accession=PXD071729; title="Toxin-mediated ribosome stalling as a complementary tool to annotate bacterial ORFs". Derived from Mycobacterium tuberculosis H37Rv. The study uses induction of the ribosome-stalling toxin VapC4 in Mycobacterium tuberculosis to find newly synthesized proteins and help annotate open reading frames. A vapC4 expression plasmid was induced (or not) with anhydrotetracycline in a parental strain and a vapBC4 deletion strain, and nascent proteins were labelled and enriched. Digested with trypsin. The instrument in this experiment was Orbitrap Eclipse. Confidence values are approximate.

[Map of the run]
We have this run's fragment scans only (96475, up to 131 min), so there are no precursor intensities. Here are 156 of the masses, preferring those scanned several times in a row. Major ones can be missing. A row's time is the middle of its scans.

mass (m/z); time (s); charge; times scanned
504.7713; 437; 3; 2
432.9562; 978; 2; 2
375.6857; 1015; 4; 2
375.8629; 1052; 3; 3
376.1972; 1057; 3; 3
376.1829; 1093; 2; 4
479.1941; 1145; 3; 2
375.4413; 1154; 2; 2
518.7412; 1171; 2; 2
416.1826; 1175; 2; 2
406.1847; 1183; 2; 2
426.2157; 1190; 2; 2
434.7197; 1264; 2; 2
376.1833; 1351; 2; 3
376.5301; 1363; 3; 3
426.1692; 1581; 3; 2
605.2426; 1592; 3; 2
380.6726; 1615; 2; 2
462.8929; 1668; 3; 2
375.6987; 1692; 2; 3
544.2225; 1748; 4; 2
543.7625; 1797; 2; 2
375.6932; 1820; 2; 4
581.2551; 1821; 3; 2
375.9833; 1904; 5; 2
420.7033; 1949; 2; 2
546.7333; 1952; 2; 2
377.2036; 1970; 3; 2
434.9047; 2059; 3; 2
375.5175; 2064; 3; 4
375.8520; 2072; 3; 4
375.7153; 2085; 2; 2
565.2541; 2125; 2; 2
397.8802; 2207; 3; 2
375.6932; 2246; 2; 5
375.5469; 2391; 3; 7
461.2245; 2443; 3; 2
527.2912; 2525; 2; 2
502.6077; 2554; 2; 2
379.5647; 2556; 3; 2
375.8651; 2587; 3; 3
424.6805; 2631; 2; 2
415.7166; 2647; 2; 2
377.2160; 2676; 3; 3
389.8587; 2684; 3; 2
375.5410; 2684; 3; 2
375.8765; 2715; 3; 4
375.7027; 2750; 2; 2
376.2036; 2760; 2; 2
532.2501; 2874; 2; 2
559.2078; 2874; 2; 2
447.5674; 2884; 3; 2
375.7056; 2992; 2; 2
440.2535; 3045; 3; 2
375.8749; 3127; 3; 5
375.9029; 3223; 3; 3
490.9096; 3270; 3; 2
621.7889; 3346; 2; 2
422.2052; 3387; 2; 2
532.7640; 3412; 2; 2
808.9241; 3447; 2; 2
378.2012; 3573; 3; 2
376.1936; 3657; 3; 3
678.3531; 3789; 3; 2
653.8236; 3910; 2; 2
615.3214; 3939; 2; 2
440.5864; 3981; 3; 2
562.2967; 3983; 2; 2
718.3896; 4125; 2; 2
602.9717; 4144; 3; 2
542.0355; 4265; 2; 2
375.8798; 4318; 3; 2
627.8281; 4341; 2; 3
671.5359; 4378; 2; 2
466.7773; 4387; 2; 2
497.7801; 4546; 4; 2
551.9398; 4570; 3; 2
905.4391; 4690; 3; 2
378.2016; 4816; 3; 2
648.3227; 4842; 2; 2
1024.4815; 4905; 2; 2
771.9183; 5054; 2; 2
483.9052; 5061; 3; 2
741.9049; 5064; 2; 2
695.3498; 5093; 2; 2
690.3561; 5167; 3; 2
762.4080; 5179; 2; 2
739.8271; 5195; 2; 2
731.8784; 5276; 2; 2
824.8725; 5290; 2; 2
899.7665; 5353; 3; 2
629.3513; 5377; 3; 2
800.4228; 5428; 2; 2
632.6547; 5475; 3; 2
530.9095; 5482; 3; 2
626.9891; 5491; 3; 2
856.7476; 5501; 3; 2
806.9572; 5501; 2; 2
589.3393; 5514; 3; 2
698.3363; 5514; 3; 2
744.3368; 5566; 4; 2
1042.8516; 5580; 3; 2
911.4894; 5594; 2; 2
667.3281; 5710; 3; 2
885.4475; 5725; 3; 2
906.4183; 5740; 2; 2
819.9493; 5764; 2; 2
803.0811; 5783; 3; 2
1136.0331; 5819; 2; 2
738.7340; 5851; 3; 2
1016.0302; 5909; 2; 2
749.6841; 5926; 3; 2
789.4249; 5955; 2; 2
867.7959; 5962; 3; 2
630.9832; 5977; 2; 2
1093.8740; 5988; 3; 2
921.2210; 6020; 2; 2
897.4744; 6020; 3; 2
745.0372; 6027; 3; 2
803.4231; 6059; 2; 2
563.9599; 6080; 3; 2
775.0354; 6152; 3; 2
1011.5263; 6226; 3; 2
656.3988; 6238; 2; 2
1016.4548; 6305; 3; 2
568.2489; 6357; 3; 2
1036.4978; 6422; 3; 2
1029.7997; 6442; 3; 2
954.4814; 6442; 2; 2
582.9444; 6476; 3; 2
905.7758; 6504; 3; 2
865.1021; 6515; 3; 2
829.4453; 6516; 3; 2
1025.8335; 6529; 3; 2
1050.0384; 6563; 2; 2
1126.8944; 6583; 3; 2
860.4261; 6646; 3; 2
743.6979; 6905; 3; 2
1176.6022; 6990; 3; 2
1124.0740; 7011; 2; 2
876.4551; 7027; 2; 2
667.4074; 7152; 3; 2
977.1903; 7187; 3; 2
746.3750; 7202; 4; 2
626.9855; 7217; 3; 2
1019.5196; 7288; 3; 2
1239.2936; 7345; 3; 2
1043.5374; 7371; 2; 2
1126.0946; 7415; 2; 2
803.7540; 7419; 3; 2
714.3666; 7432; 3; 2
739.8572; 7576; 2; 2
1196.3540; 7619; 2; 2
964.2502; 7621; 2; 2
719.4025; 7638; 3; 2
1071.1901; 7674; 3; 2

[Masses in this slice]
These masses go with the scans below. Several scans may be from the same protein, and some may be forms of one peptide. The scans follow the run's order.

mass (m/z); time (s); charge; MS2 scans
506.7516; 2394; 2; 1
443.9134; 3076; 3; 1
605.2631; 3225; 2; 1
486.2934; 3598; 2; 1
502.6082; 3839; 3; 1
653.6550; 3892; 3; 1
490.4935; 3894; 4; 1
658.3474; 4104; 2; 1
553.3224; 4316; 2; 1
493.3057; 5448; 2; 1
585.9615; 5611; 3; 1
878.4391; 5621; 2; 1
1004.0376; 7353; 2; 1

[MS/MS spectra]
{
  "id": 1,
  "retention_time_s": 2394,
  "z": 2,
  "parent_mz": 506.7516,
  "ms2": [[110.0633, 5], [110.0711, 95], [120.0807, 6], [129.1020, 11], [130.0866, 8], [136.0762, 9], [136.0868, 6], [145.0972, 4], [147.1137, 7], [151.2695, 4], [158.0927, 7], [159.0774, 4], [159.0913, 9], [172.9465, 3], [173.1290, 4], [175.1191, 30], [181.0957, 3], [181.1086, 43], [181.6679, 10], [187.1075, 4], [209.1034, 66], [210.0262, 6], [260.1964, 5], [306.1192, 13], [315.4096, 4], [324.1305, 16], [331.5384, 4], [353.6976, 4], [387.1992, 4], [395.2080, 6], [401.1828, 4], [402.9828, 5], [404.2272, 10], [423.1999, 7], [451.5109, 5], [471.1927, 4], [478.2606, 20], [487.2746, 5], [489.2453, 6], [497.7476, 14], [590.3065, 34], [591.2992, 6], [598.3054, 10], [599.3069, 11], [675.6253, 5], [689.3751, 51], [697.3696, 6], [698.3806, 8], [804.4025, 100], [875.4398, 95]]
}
Peak identities:
175.1191 y1
404.2272 y4
590.3065 y5
689.3751 y6
804.4025 y7
875.4398 y8
209.1034 b2
324.1305 b3
423.1999 b4
158.0927 y1-NH3
387.1992 y4-NH3
306.1192 b3-H2O
181.1086 a2
395.2080 a4
497.7476 p-H2O(2+)
159.0774 SA internal
401.1828 DVW internal
110.0711 imm(H)
159.0913 imm(W)
Candidates, best first:
- HADVWSAAR - almost certain
Protein: Cytochrome P450 130 (cyp130, P9WPN5)

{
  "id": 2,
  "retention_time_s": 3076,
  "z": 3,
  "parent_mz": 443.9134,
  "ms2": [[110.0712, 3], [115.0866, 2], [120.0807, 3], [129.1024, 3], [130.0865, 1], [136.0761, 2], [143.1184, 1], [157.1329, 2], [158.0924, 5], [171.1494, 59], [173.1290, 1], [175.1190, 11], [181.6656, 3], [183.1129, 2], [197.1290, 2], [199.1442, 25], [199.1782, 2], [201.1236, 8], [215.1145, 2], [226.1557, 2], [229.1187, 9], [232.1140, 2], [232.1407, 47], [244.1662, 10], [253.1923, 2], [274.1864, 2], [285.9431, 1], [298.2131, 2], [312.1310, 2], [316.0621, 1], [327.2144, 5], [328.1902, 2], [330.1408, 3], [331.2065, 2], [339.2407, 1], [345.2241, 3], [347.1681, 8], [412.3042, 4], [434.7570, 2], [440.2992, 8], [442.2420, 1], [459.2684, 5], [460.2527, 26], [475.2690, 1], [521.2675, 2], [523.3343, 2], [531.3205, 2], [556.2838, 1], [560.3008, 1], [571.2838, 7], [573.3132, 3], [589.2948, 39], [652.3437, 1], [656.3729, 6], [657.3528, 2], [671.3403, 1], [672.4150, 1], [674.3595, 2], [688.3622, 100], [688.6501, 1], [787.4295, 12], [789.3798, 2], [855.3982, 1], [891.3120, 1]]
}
Peak identities:
175.1190 y1
345.2241 y3
459.2684 y4
573.3132 y5
674.3595 y6
789.3798 y7
327.2144 b3
440.2992 b4
656.3729 b6
158.0924 y1-NH3
442.2420 y4-NH3
556.2838 y5-NH3
523.3343 b5-H2O
412.3042 a4
Candidates, best first:
- RLGLTDTNNGLR - highly likely
Protein: Possible transferase (Possibly glycosyltransferase) (Rv3631, O06376)
Probably co-isolated: VVVEIDGR, 2+, precursor 443.75. Ions: b2 199.1442, y2 232.1407, b3 298.2131, y3 347.1681, y4 460.2527, y5 589.2948, y6 688.3622, y7 787.4295

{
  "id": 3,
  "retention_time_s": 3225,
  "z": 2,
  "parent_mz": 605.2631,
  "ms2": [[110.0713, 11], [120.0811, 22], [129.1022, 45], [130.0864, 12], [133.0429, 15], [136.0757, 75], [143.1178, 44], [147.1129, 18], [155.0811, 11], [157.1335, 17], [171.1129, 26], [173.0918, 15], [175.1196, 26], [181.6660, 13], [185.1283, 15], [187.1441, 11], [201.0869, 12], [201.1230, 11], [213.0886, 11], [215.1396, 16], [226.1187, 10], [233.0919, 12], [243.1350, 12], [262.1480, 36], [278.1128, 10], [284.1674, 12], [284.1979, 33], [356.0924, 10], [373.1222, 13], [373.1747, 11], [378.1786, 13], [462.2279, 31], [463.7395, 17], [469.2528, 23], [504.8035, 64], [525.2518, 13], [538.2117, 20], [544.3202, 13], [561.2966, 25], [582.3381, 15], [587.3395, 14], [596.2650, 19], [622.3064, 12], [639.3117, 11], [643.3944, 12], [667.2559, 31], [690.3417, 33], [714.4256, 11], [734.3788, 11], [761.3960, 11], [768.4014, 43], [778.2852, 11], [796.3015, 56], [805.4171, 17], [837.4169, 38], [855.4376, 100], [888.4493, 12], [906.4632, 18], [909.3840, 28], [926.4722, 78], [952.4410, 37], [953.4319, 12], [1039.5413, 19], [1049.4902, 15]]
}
Peak identities:
175.1196 y1
262.1480 y2
462.2279 y4
561.2966 y5
690.3417 y6
837.4169 y7
952.4410 y8
1049.4902 y9
525.2518 y9(2+)
373.1222 b3
133.0429 a1
596.2650 p-H2O(2+)
120.0811 imm(F)
Candidates, best first:
- C[Carbamidomethyl]PDFEVAESR - almost certain
Protein: Cytochrome P450 130 (cyp130, P9WPN5)
Probably co-isolated: LAKEYEATLEEC[Carbamidomethyl]C[Carbamidomethyl]AK, 3+, precursor 605.62. Ions: y1 147.1129, b2 185.1283, y3 378.1786, y4 538.2117, y5 667.2559, b6 734.3788, y6 796.3015, b8 906.4632, y7 909.3840

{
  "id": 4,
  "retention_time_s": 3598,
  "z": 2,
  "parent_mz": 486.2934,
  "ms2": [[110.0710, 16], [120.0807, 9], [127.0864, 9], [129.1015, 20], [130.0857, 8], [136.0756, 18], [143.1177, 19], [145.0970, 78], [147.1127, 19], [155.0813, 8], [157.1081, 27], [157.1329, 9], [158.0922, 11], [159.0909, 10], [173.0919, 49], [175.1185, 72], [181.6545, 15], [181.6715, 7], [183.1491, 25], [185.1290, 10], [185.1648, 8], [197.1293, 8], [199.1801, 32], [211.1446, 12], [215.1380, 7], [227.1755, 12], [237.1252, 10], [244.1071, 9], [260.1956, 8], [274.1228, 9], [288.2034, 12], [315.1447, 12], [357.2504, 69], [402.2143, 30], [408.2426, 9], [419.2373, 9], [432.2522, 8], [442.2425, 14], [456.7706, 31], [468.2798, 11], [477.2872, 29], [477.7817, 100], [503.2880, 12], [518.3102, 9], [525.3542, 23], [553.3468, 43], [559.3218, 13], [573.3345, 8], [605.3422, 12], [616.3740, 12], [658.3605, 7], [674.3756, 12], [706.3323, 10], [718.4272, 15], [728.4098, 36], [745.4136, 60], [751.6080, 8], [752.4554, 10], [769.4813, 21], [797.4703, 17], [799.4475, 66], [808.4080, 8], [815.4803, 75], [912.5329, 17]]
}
Peak identities:
175.1185 y1
419.2373 y3
518.3102 y4
605.3422 y5
718.4272 y6
815.4803 y7
408.2426 y7(2+)
553.3468 b5
797.4703 b7
157.1081 y1-H2O
158.0922 y1-NH3
402.2143 y3-NH3
525.3542 a5
477.2872 p-H2O(2+)
477.7817 p-NH3(2+)
120.0807 imm(F)
Candidates, best first:
- RPLSVPFR - almost certain
Protein: Cytochrome P450 130 (cyp130, P9WPN5)

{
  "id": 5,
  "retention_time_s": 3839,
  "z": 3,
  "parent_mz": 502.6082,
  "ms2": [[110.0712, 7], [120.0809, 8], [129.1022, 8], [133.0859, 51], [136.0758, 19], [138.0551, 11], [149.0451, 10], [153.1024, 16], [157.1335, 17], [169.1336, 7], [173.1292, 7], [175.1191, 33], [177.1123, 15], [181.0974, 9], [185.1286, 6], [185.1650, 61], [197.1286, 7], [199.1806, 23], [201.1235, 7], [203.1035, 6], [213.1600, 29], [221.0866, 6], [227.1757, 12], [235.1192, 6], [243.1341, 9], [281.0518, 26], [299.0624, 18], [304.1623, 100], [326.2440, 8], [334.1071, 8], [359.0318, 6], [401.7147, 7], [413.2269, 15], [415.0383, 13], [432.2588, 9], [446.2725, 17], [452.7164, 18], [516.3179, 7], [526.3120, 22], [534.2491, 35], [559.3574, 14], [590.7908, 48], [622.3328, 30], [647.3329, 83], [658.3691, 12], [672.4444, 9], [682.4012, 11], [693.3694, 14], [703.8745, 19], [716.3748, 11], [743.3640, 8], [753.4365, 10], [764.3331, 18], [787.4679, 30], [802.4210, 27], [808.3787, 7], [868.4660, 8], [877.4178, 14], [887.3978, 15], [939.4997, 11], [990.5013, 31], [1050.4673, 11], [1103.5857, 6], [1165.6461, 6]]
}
Peak identities:
175.1191 y1
304.1623 y2
452.7164 y8(2+)
534.2491 y9(2+)
590.7908 y10(2+)
647.3329 y11(2+)
703.8745 y12(2+)
213.1600 b2
326.2440 b3
887.3978 y8-NH3
1050.4673 y9-NH3
185.1650 a2
199.1806 LL-CO internal
227.1757 LL internal
136.0758 imm(Y)
Candidates, best first:
- VLLLYGSANRDER - almost certain
Protein: Cytochrome P450 130 (cyp130, P9WPN5)
Probably co-isolated: VTEAAPHHLIADAGVLTHR, 4+, precursor 502.77. Ions: b2 201.1235, y3 413.2269, y4 526.3120, y6 682.4012, y7 753.4365, y8 868.4660, y9 939.4997

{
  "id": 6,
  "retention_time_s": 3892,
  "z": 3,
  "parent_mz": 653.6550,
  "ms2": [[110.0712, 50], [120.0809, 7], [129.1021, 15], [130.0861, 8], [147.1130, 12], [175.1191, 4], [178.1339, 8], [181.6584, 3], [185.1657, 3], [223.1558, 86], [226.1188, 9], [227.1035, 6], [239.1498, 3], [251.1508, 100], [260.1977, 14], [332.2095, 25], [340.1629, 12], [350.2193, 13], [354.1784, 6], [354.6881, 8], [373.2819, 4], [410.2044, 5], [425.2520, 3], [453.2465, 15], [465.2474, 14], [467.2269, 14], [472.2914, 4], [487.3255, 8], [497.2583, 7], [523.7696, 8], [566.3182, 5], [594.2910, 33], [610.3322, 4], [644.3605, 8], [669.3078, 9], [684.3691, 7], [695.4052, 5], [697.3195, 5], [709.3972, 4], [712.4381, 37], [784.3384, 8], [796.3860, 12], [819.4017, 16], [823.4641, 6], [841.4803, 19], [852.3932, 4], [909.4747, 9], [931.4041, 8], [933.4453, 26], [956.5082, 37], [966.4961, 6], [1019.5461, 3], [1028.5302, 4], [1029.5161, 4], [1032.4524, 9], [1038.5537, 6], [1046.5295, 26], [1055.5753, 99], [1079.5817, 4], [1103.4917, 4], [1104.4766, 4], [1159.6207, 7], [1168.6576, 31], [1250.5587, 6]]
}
Peak identities:
175.1191 y1
497.2583 y4
669.3078 y6
784.3384 y7
931.4041 y8
1032.4524 y9
1103.4917 y10
1250.5587 y11
610.3322 b6
709.3972 b7
239.1498 b2-H2O
120.0809 b2-H2O(2+)
465.2474 b5-NH3
110.0712 imm(H)
Candidates, best first:
- KQPGAQVFATFDGDGQHR - highly likely
Protein: Possible transferase (Possibly glycosyltransferase) (Rv3631, O06376)
Probably co-isolated: HLVDEPQNLIK, 2+, precursor 653.36. Ions: y1 147.1130, b2 251.1508, y2 260.1977, b3 350.2193, y3 373.2819, y4 487.3255, b5 594.2910, y6 712.4381, b7 819.4017, y7 841.4803, b8 933.4453, y8 956.5082, b9 1046.5295, y9 1055.5753, b10 1159.6207, y10 1168.6576

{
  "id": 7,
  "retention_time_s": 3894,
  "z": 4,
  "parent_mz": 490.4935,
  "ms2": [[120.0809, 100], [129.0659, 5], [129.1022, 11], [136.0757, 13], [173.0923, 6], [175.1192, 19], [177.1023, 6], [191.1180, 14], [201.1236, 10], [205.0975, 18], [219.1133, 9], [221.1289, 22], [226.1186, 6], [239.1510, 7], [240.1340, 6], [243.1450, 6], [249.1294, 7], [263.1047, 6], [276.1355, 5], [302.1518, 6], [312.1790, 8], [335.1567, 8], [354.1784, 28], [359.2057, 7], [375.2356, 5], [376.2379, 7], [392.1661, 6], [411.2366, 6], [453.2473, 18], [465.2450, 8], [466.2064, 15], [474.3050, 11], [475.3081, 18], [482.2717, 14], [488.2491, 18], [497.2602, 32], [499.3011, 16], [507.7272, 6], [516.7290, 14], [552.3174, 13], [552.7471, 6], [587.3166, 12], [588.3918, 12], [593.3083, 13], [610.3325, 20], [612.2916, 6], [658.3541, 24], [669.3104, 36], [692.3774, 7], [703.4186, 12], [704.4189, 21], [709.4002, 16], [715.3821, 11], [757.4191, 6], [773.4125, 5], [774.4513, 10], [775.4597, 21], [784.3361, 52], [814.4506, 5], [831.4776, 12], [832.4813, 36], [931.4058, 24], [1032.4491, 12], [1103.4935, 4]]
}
The same neutral mass as scan 6, in a different charge state and at about the same time. Shared peaks include that scan's b7, y1, y4, y6, y7, y8, y9 and y10.
Peak identities:
175.1192 y1
312.1790 y2
497.2602 y4
249.1294 y4(2+)
612.2916 y5
669.3104 y6
335.1567 y6(2+)
784.3361 y7
931.4058 y8
466.2064 y8(2+)
1032.4491 y9
516.7290 y9(2+)
1103.4935 y10
411.2366 b4
482.2717 b5
610.3325 b6
709.4002 b7
507.7272 y9-H2O(2+)
239.1510 b2-H2O
240.1340 b2-NH3
120.0809 b2-H2O(2+)
465.2450 b5-NH3
593.3083 b6-NH3
692.3774 b7-NH3
129.0659 GA internal
173.0923 AT internal
191.1180 FA-CO internal
219.1133 FA internal
226.1186 QP internal
263.1047 FD internal
354.1784 QPGA internal
Candidates, best first:
- KQPGAQVFATFDGDGQHR - almost certain
Protein: Possible transferase (Possibly glycosyltransferase) (Rv3631, O06376)
Probably co-isolated: VPAGQVYVAVESPR, 3+, precursor 491.27. Ions: y3 359.2057, b5 453.2473, y4 488.2491, b6 552.3174, y5 587.3166, y6 658.3541, b7 715.3821, y7 757.4191, b8 814.4506

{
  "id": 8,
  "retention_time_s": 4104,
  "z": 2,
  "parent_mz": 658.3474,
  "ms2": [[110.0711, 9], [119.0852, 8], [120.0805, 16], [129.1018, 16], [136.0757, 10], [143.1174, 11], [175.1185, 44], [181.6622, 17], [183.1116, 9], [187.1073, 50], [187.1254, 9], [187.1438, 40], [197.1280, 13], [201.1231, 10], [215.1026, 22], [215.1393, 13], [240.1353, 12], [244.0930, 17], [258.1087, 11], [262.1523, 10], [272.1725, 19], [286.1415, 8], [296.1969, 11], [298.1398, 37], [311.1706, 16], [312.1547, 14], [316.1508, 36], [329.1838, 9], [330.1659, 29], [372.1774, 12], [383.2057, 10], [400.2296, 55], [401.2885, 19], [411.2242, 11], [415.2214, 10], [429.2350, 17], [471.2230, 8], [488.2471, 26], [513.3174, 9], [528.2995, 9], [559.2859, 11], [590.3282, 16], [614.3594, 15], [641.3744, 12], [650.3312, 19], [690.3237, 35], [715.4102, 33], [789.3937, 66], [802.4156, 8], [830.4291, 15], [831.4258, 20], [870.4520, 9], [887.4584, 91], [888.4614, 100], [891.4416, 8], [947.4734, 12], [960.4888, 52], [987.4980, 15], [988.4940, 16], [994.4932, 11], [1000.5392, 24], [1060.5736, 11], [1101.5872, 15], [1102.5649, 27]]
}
Peak identities:
175.1185 y1
400.2296 y4
513.3174 y5
614.3594 y6
715.4102 y7
830.4291 y8
887.4584 y9
1000.5392 y10
1101.5872 y11
215.1026 b2
316.1508 b3
429.2350 b4
383.2057 y4-NH3
298.1398 b3-H2O
411.2242 b4-H2O
187.1073 a2
286.1415 IGD internal
888.4614 y9 isotope
Candidates, best first:
- DVTIGDTTIPAGR - almost certain
Protein: Cytochrome P450 130 (cyp130, P9WPN5)

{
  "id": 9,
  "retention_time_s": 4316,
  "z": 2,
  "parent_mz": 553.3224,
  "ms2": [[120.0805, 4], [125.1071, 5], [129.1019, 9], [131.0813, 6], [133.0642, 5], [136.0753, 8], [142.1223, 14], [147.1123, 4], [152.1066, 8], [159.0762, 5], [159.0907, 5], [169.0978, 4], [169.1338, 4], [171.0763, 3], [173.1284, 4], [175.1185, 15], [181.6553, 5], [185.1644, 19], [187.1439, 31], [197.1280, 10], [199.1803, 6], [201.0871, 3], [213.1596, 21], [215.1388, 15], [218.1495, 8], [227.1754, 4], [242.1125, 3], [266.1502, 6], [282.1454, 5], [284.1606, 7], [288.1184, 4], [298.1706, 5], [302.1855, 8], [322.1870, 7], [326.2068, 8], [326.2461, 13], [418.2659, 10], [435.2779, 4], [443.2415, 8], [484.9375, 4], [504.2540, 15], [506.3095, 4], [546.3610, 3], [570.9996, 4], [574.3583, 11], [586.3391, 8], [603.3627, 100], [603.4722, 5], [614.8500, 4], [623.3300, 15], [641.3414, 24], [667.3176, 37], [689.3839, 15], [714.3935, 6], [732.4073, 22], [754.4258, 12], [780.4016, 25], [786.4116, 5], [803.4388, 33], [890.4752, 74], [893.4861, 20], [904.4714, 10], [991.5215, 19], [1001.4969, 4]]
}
Relative to scan 5, this peptide measures about 400.17 Da lighter. Shared peaks include scan 5's b2, b3 and y1.
Peak identities:
175.1185 y1
504.2540 y5
667.3176 y6
780.4016 y7
893.4861 y8
213.1596 b2
326.2461 b3
185.1644 a2
136.0753 imm(Y)
Candidates, best first:
- VLLLYGSANR - almost certain
Protein: Cytochrome P450 130 (cyp130, P9WPN5)
Probably co-isolated: KWGAPTITNDGVSIAK, 3+, precursor 553.30. Ions: y1 147.1123, y2 218.1495, y4 418.2659, b4 443.2415, y6 574.3583, b6 641.3414, y7 689.3839, b7 754.4258, y9 904.4714

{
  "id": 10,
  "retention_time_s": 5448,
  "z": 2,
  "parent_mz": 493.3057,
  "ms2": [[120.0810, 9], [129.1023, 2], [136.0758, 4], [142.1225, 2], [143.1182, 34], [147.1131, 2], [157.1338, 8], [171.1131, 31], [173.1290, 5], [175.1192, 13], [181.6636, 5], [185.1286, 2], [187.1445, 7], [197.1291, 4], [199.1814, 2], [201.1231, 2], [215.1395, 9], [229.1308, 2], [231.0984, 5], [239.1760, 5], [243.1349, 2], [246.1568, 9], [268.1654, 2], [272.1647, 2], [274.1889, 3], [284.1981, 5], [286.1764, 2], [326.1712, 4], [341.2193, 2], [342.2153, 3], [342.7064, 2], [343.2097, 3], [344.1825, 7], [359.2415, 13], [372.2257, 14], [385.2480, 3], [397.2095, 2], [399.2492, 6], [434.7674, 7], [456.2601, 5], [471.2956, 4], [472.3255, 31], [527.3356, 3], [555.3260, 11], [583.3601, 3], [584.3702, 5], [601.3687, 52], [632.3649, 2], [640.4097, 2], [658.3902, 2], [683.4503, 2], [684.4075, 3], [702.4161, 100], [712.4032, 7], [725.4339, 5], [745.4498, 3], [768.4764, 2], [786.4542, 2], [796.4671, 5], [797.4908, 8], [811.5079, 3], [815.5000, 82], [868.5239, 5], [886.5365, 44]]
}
Peak identities:
175.1192 y1
246.1568 y2
359.2415 y3
472.3255 y4
601.3687 y5
702.4161 y6
815.5000 y7
886.5365 y8
171.1131 b2
284.1981 b3
385.2480 b4
229.1308 y2-NH3
342.2153 y3-NH3
583.3601 y5-H2O
684.4075 y6-H2O
342.7064 y6-H2O(2+)
797.4908 y7-H2O
399.2492 y7-H2O(2+)
868.5239 y8-H2O
434.7674 y8-H2O(2+)
143.1182 a2
157.1338 AL-CO internal
185.1286 AL internal
187.1445 LT-CO internal
197.1291 LT-H2O internal
215.1395 LT internal
231.0984 TE internal
243.1349 EL internal
268.1654 ALT-H2O internal
286.1764 ALT internal
326.1712 LTE-H2O internal
344.1825 LTE internal
Candidates, best first:
- VALTELLAR - almost certain
Protein: Cytochrome P450 130 (cyp130, P9WPN5)
Probably co-isolated: RADLVIGAVLVPGAK, 3+, precursor 493.64. Ions: y1 147.1131, y4 372.2257, b4 456.2601, y5 471.2956, b5 555.3260, y7 683.4503, b7 725.4339, b8 796.4671, y9 811.5079

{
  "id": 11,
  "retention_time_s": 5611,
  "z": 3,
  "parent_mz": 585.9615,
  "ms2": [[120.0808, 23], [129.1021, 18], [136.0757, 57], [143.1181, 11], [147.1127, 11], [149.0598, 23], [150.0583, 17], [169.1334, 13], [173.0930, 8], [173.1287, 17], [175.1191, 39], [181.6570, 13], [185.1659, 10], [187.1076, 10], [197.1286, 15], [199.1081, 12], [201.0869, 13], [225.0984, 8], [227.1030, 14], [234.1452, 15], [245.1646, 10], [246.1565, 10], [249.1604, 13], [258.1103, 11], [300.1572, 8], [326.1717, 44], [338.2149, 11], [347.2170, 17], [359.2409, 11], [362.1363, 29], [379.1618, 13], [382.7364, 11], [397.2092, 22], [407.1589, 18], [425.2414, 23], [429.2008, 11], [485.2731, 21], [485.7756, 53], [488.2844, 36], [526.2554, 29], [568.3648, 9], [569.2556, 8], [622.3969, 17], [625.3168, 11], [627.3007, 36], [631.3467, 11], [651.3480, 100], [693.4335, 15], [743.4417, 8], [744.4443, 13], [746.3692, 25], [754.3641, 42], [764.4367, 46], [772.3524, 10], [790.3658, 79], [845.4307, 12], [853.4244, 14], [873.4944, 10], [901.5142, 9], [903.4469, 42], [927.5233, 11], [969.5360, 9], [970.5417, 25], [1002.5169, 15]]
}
Peak identities:
147.1127 y1
234.1452 y2
397.2092 y3
199.1081 y3(2+)
627.3007 y5
790.3658 y6
903.4469 y7
1002.5169 y8
300.1572 b3
429.2008 b4
526.2554 b5
625.3168 b6
754.3641 b7
853.4244 b8
129.1021 y1-H2O
772.3524 y6-H2O
143.1181 a2
326.1717 EPV internal
425.2414 PVEV internal
136.0757 imm(Y)
Candidates, best first:
- VAEEPVEVLYTEYSK - almost certain
Protein: Possible transferase (Possibly glycosyltransferase) (Rv3631, O06376)

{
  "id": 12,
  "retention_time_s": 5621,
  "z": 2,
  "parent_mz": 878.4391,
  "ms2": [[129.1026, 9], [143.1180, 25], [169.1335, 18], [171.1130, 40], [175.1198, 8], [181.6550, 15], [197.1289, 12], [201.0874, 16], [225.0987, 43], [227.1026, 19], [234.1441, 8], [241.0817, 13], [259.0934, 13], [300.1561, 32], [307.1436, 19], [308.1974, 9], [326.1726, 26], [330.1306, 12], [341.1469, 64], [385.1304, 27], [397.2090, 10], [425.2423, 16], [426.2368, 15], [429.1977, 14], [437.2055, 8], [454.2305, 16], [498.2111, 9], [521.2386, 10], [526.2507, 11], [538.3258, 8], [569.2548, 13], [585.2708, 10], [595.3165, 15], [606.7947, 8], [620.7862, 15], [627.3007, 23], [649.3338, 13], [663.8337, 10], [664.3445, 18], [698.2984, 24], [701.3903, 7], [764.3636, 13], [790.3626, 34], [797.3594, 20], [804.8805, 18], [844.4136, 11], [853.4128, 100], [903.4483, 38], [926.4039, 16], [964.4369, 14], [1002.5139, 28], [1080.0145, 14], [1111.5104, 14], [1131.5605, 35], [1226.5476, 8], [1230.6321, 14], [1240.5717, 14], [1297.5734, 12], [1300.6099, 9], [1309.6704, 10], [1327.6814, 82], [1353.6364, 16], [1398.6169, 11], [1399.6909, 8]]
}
The same neutral mass as scan 11, in a different charge state and at about the same time. Shared peaks include that scan's b4, b5, y2, y3, y5, y6, y7 and y8.
Peak identities:
234.1441 y2
397.2090 y3
627.3007 y5
790.3626 y6
903.4483 y7
1002.5139 y8
1131.5605 y9
1327.6814 y11
664.3445 y11(2+)
171.1130 b2
300.1561 b3
429.1977 b4
526.2507 b5
1230.6321 b11
129.1026 y1-H2O
1309.6704 y11-H2O
143.1180 a2
326.1726 EPV internal
330.1306 AEE internal
425.2423 PVEV internal
538.3258 PVEVL internal
701.3903 PVEVLY internal
Candidates, best first:
- VAEEPVEVLYTEYSK - almost certain
Protein: Possible transferase (Possibly glycosyltransferase) (Rv3631, O06376)
Probably co-isolated: SHC[Carbamidomethyl]IAEVEKDAIPENLPPLTADFAEDKDVC[Carbamidomethyl]K, 4+, precursor 878.67. Ions: b2 225.0987, y2 307.1436, b3 385.1304, b4 498.2111, y4 521.2386, b5 569.2548, y5 649.3338, b6 698.2984, y6 764.3636, b7 797.3594, b8 926.4039, y8 964.4369, y9 1111.5104, b11 1240.5717, y11 1297.5734, y12 1398.6169

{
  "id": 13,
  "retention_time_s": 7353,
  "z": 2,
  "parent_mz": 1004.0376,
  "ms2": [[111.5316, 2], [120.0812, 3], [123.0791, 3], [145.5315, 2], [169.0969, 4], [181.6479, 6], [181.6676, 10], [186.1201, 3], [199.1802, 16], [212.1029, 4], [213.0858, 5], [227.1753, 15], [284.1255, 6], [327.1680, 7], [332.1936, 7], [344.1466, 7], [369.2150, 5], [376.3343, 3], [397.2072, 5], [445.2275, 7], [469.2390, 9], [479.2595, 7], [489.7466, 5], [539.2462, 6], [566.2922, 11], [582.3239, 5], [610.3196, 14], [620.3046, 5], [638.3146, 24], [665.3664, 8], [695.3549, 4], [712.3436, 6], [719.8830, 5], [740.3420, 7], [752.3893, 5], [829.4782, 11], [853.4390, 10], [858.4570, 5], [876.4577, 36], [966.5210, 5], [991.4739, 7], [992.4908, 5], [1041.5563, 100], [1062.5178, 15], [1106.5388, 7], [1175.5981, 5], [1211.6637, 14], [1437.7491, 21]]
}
Peak identities:
829.4782 y7
1041.5563 y9
1211.6637 y11
1437.7491 y13
227.1753 b2
853.4390 b8
966.5210 b9
199.1802 a2
284.1255 PEG internal
344.1466 LDD internal
397.2072 PEGI internal
Candidates, best first:
- LLLDDPEGIPDAVEELLR - highly likely
Protein: Cytochrome P450 130 (cyp130, P9WPN5)

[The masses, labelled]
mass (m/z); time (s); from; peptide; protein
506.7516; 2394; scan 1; HADVWSAAR; cyp130
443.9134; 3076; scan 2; RLGLTDTNNGLR; Possible transferase (Possibly glycosyltransferase) (O06376)
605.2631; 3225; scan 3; C[Carbamidomethyl]PDFEVAESR; cyp130
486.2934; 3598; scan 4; RPLSVPFR; cyp130
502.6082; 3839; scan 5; VLLLYGSANRDER; cyp130
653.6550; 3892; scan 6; KQPGAQVFATFDGDGQHR; Possible transferase (Possibly glycosyltransferase) (O06376)
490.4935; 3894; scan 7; KQPGAQVFATFDGDGQHR; Possible transferase (Possibly glycosyltransferase) (O06376)
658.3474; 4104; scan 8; DVTIGDTTIPAGR; cyp130
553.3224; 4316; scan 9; VLLLYGSANR; cyp130
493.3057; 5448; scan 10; VALTELLAR; cyp130
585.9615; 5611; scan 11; VAEEPVEVLYTEYSK; Possible transferase (Possibly glycosyltransferase) (O06376)
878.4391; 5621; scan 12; VAEEPVEVLYTEYSK; Possible transferase (Possibly glycosyltransferase) (O06376)
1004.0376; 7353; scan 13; LLLDDPEGIPDAVEELLR; cyp130

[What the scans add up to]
- Scans 1, 3, 4, 5, 8, 9, 10 and 13: 8 peptides of Cytochrome P450 130 (cyp130, P9WPN5). These scans cover residues 52-60, 268-285, 300-312, 314-326, 366-384 and 395-402 of its 405 residues.
- Scans 2, 6, 7, 11 and 12: 3 peptides of Possible transferase (Possibly glycosyltransferase) (Rv3631, O06376). These scans cover residues 85-102, 158-169 and 203-217 of its 241 residues.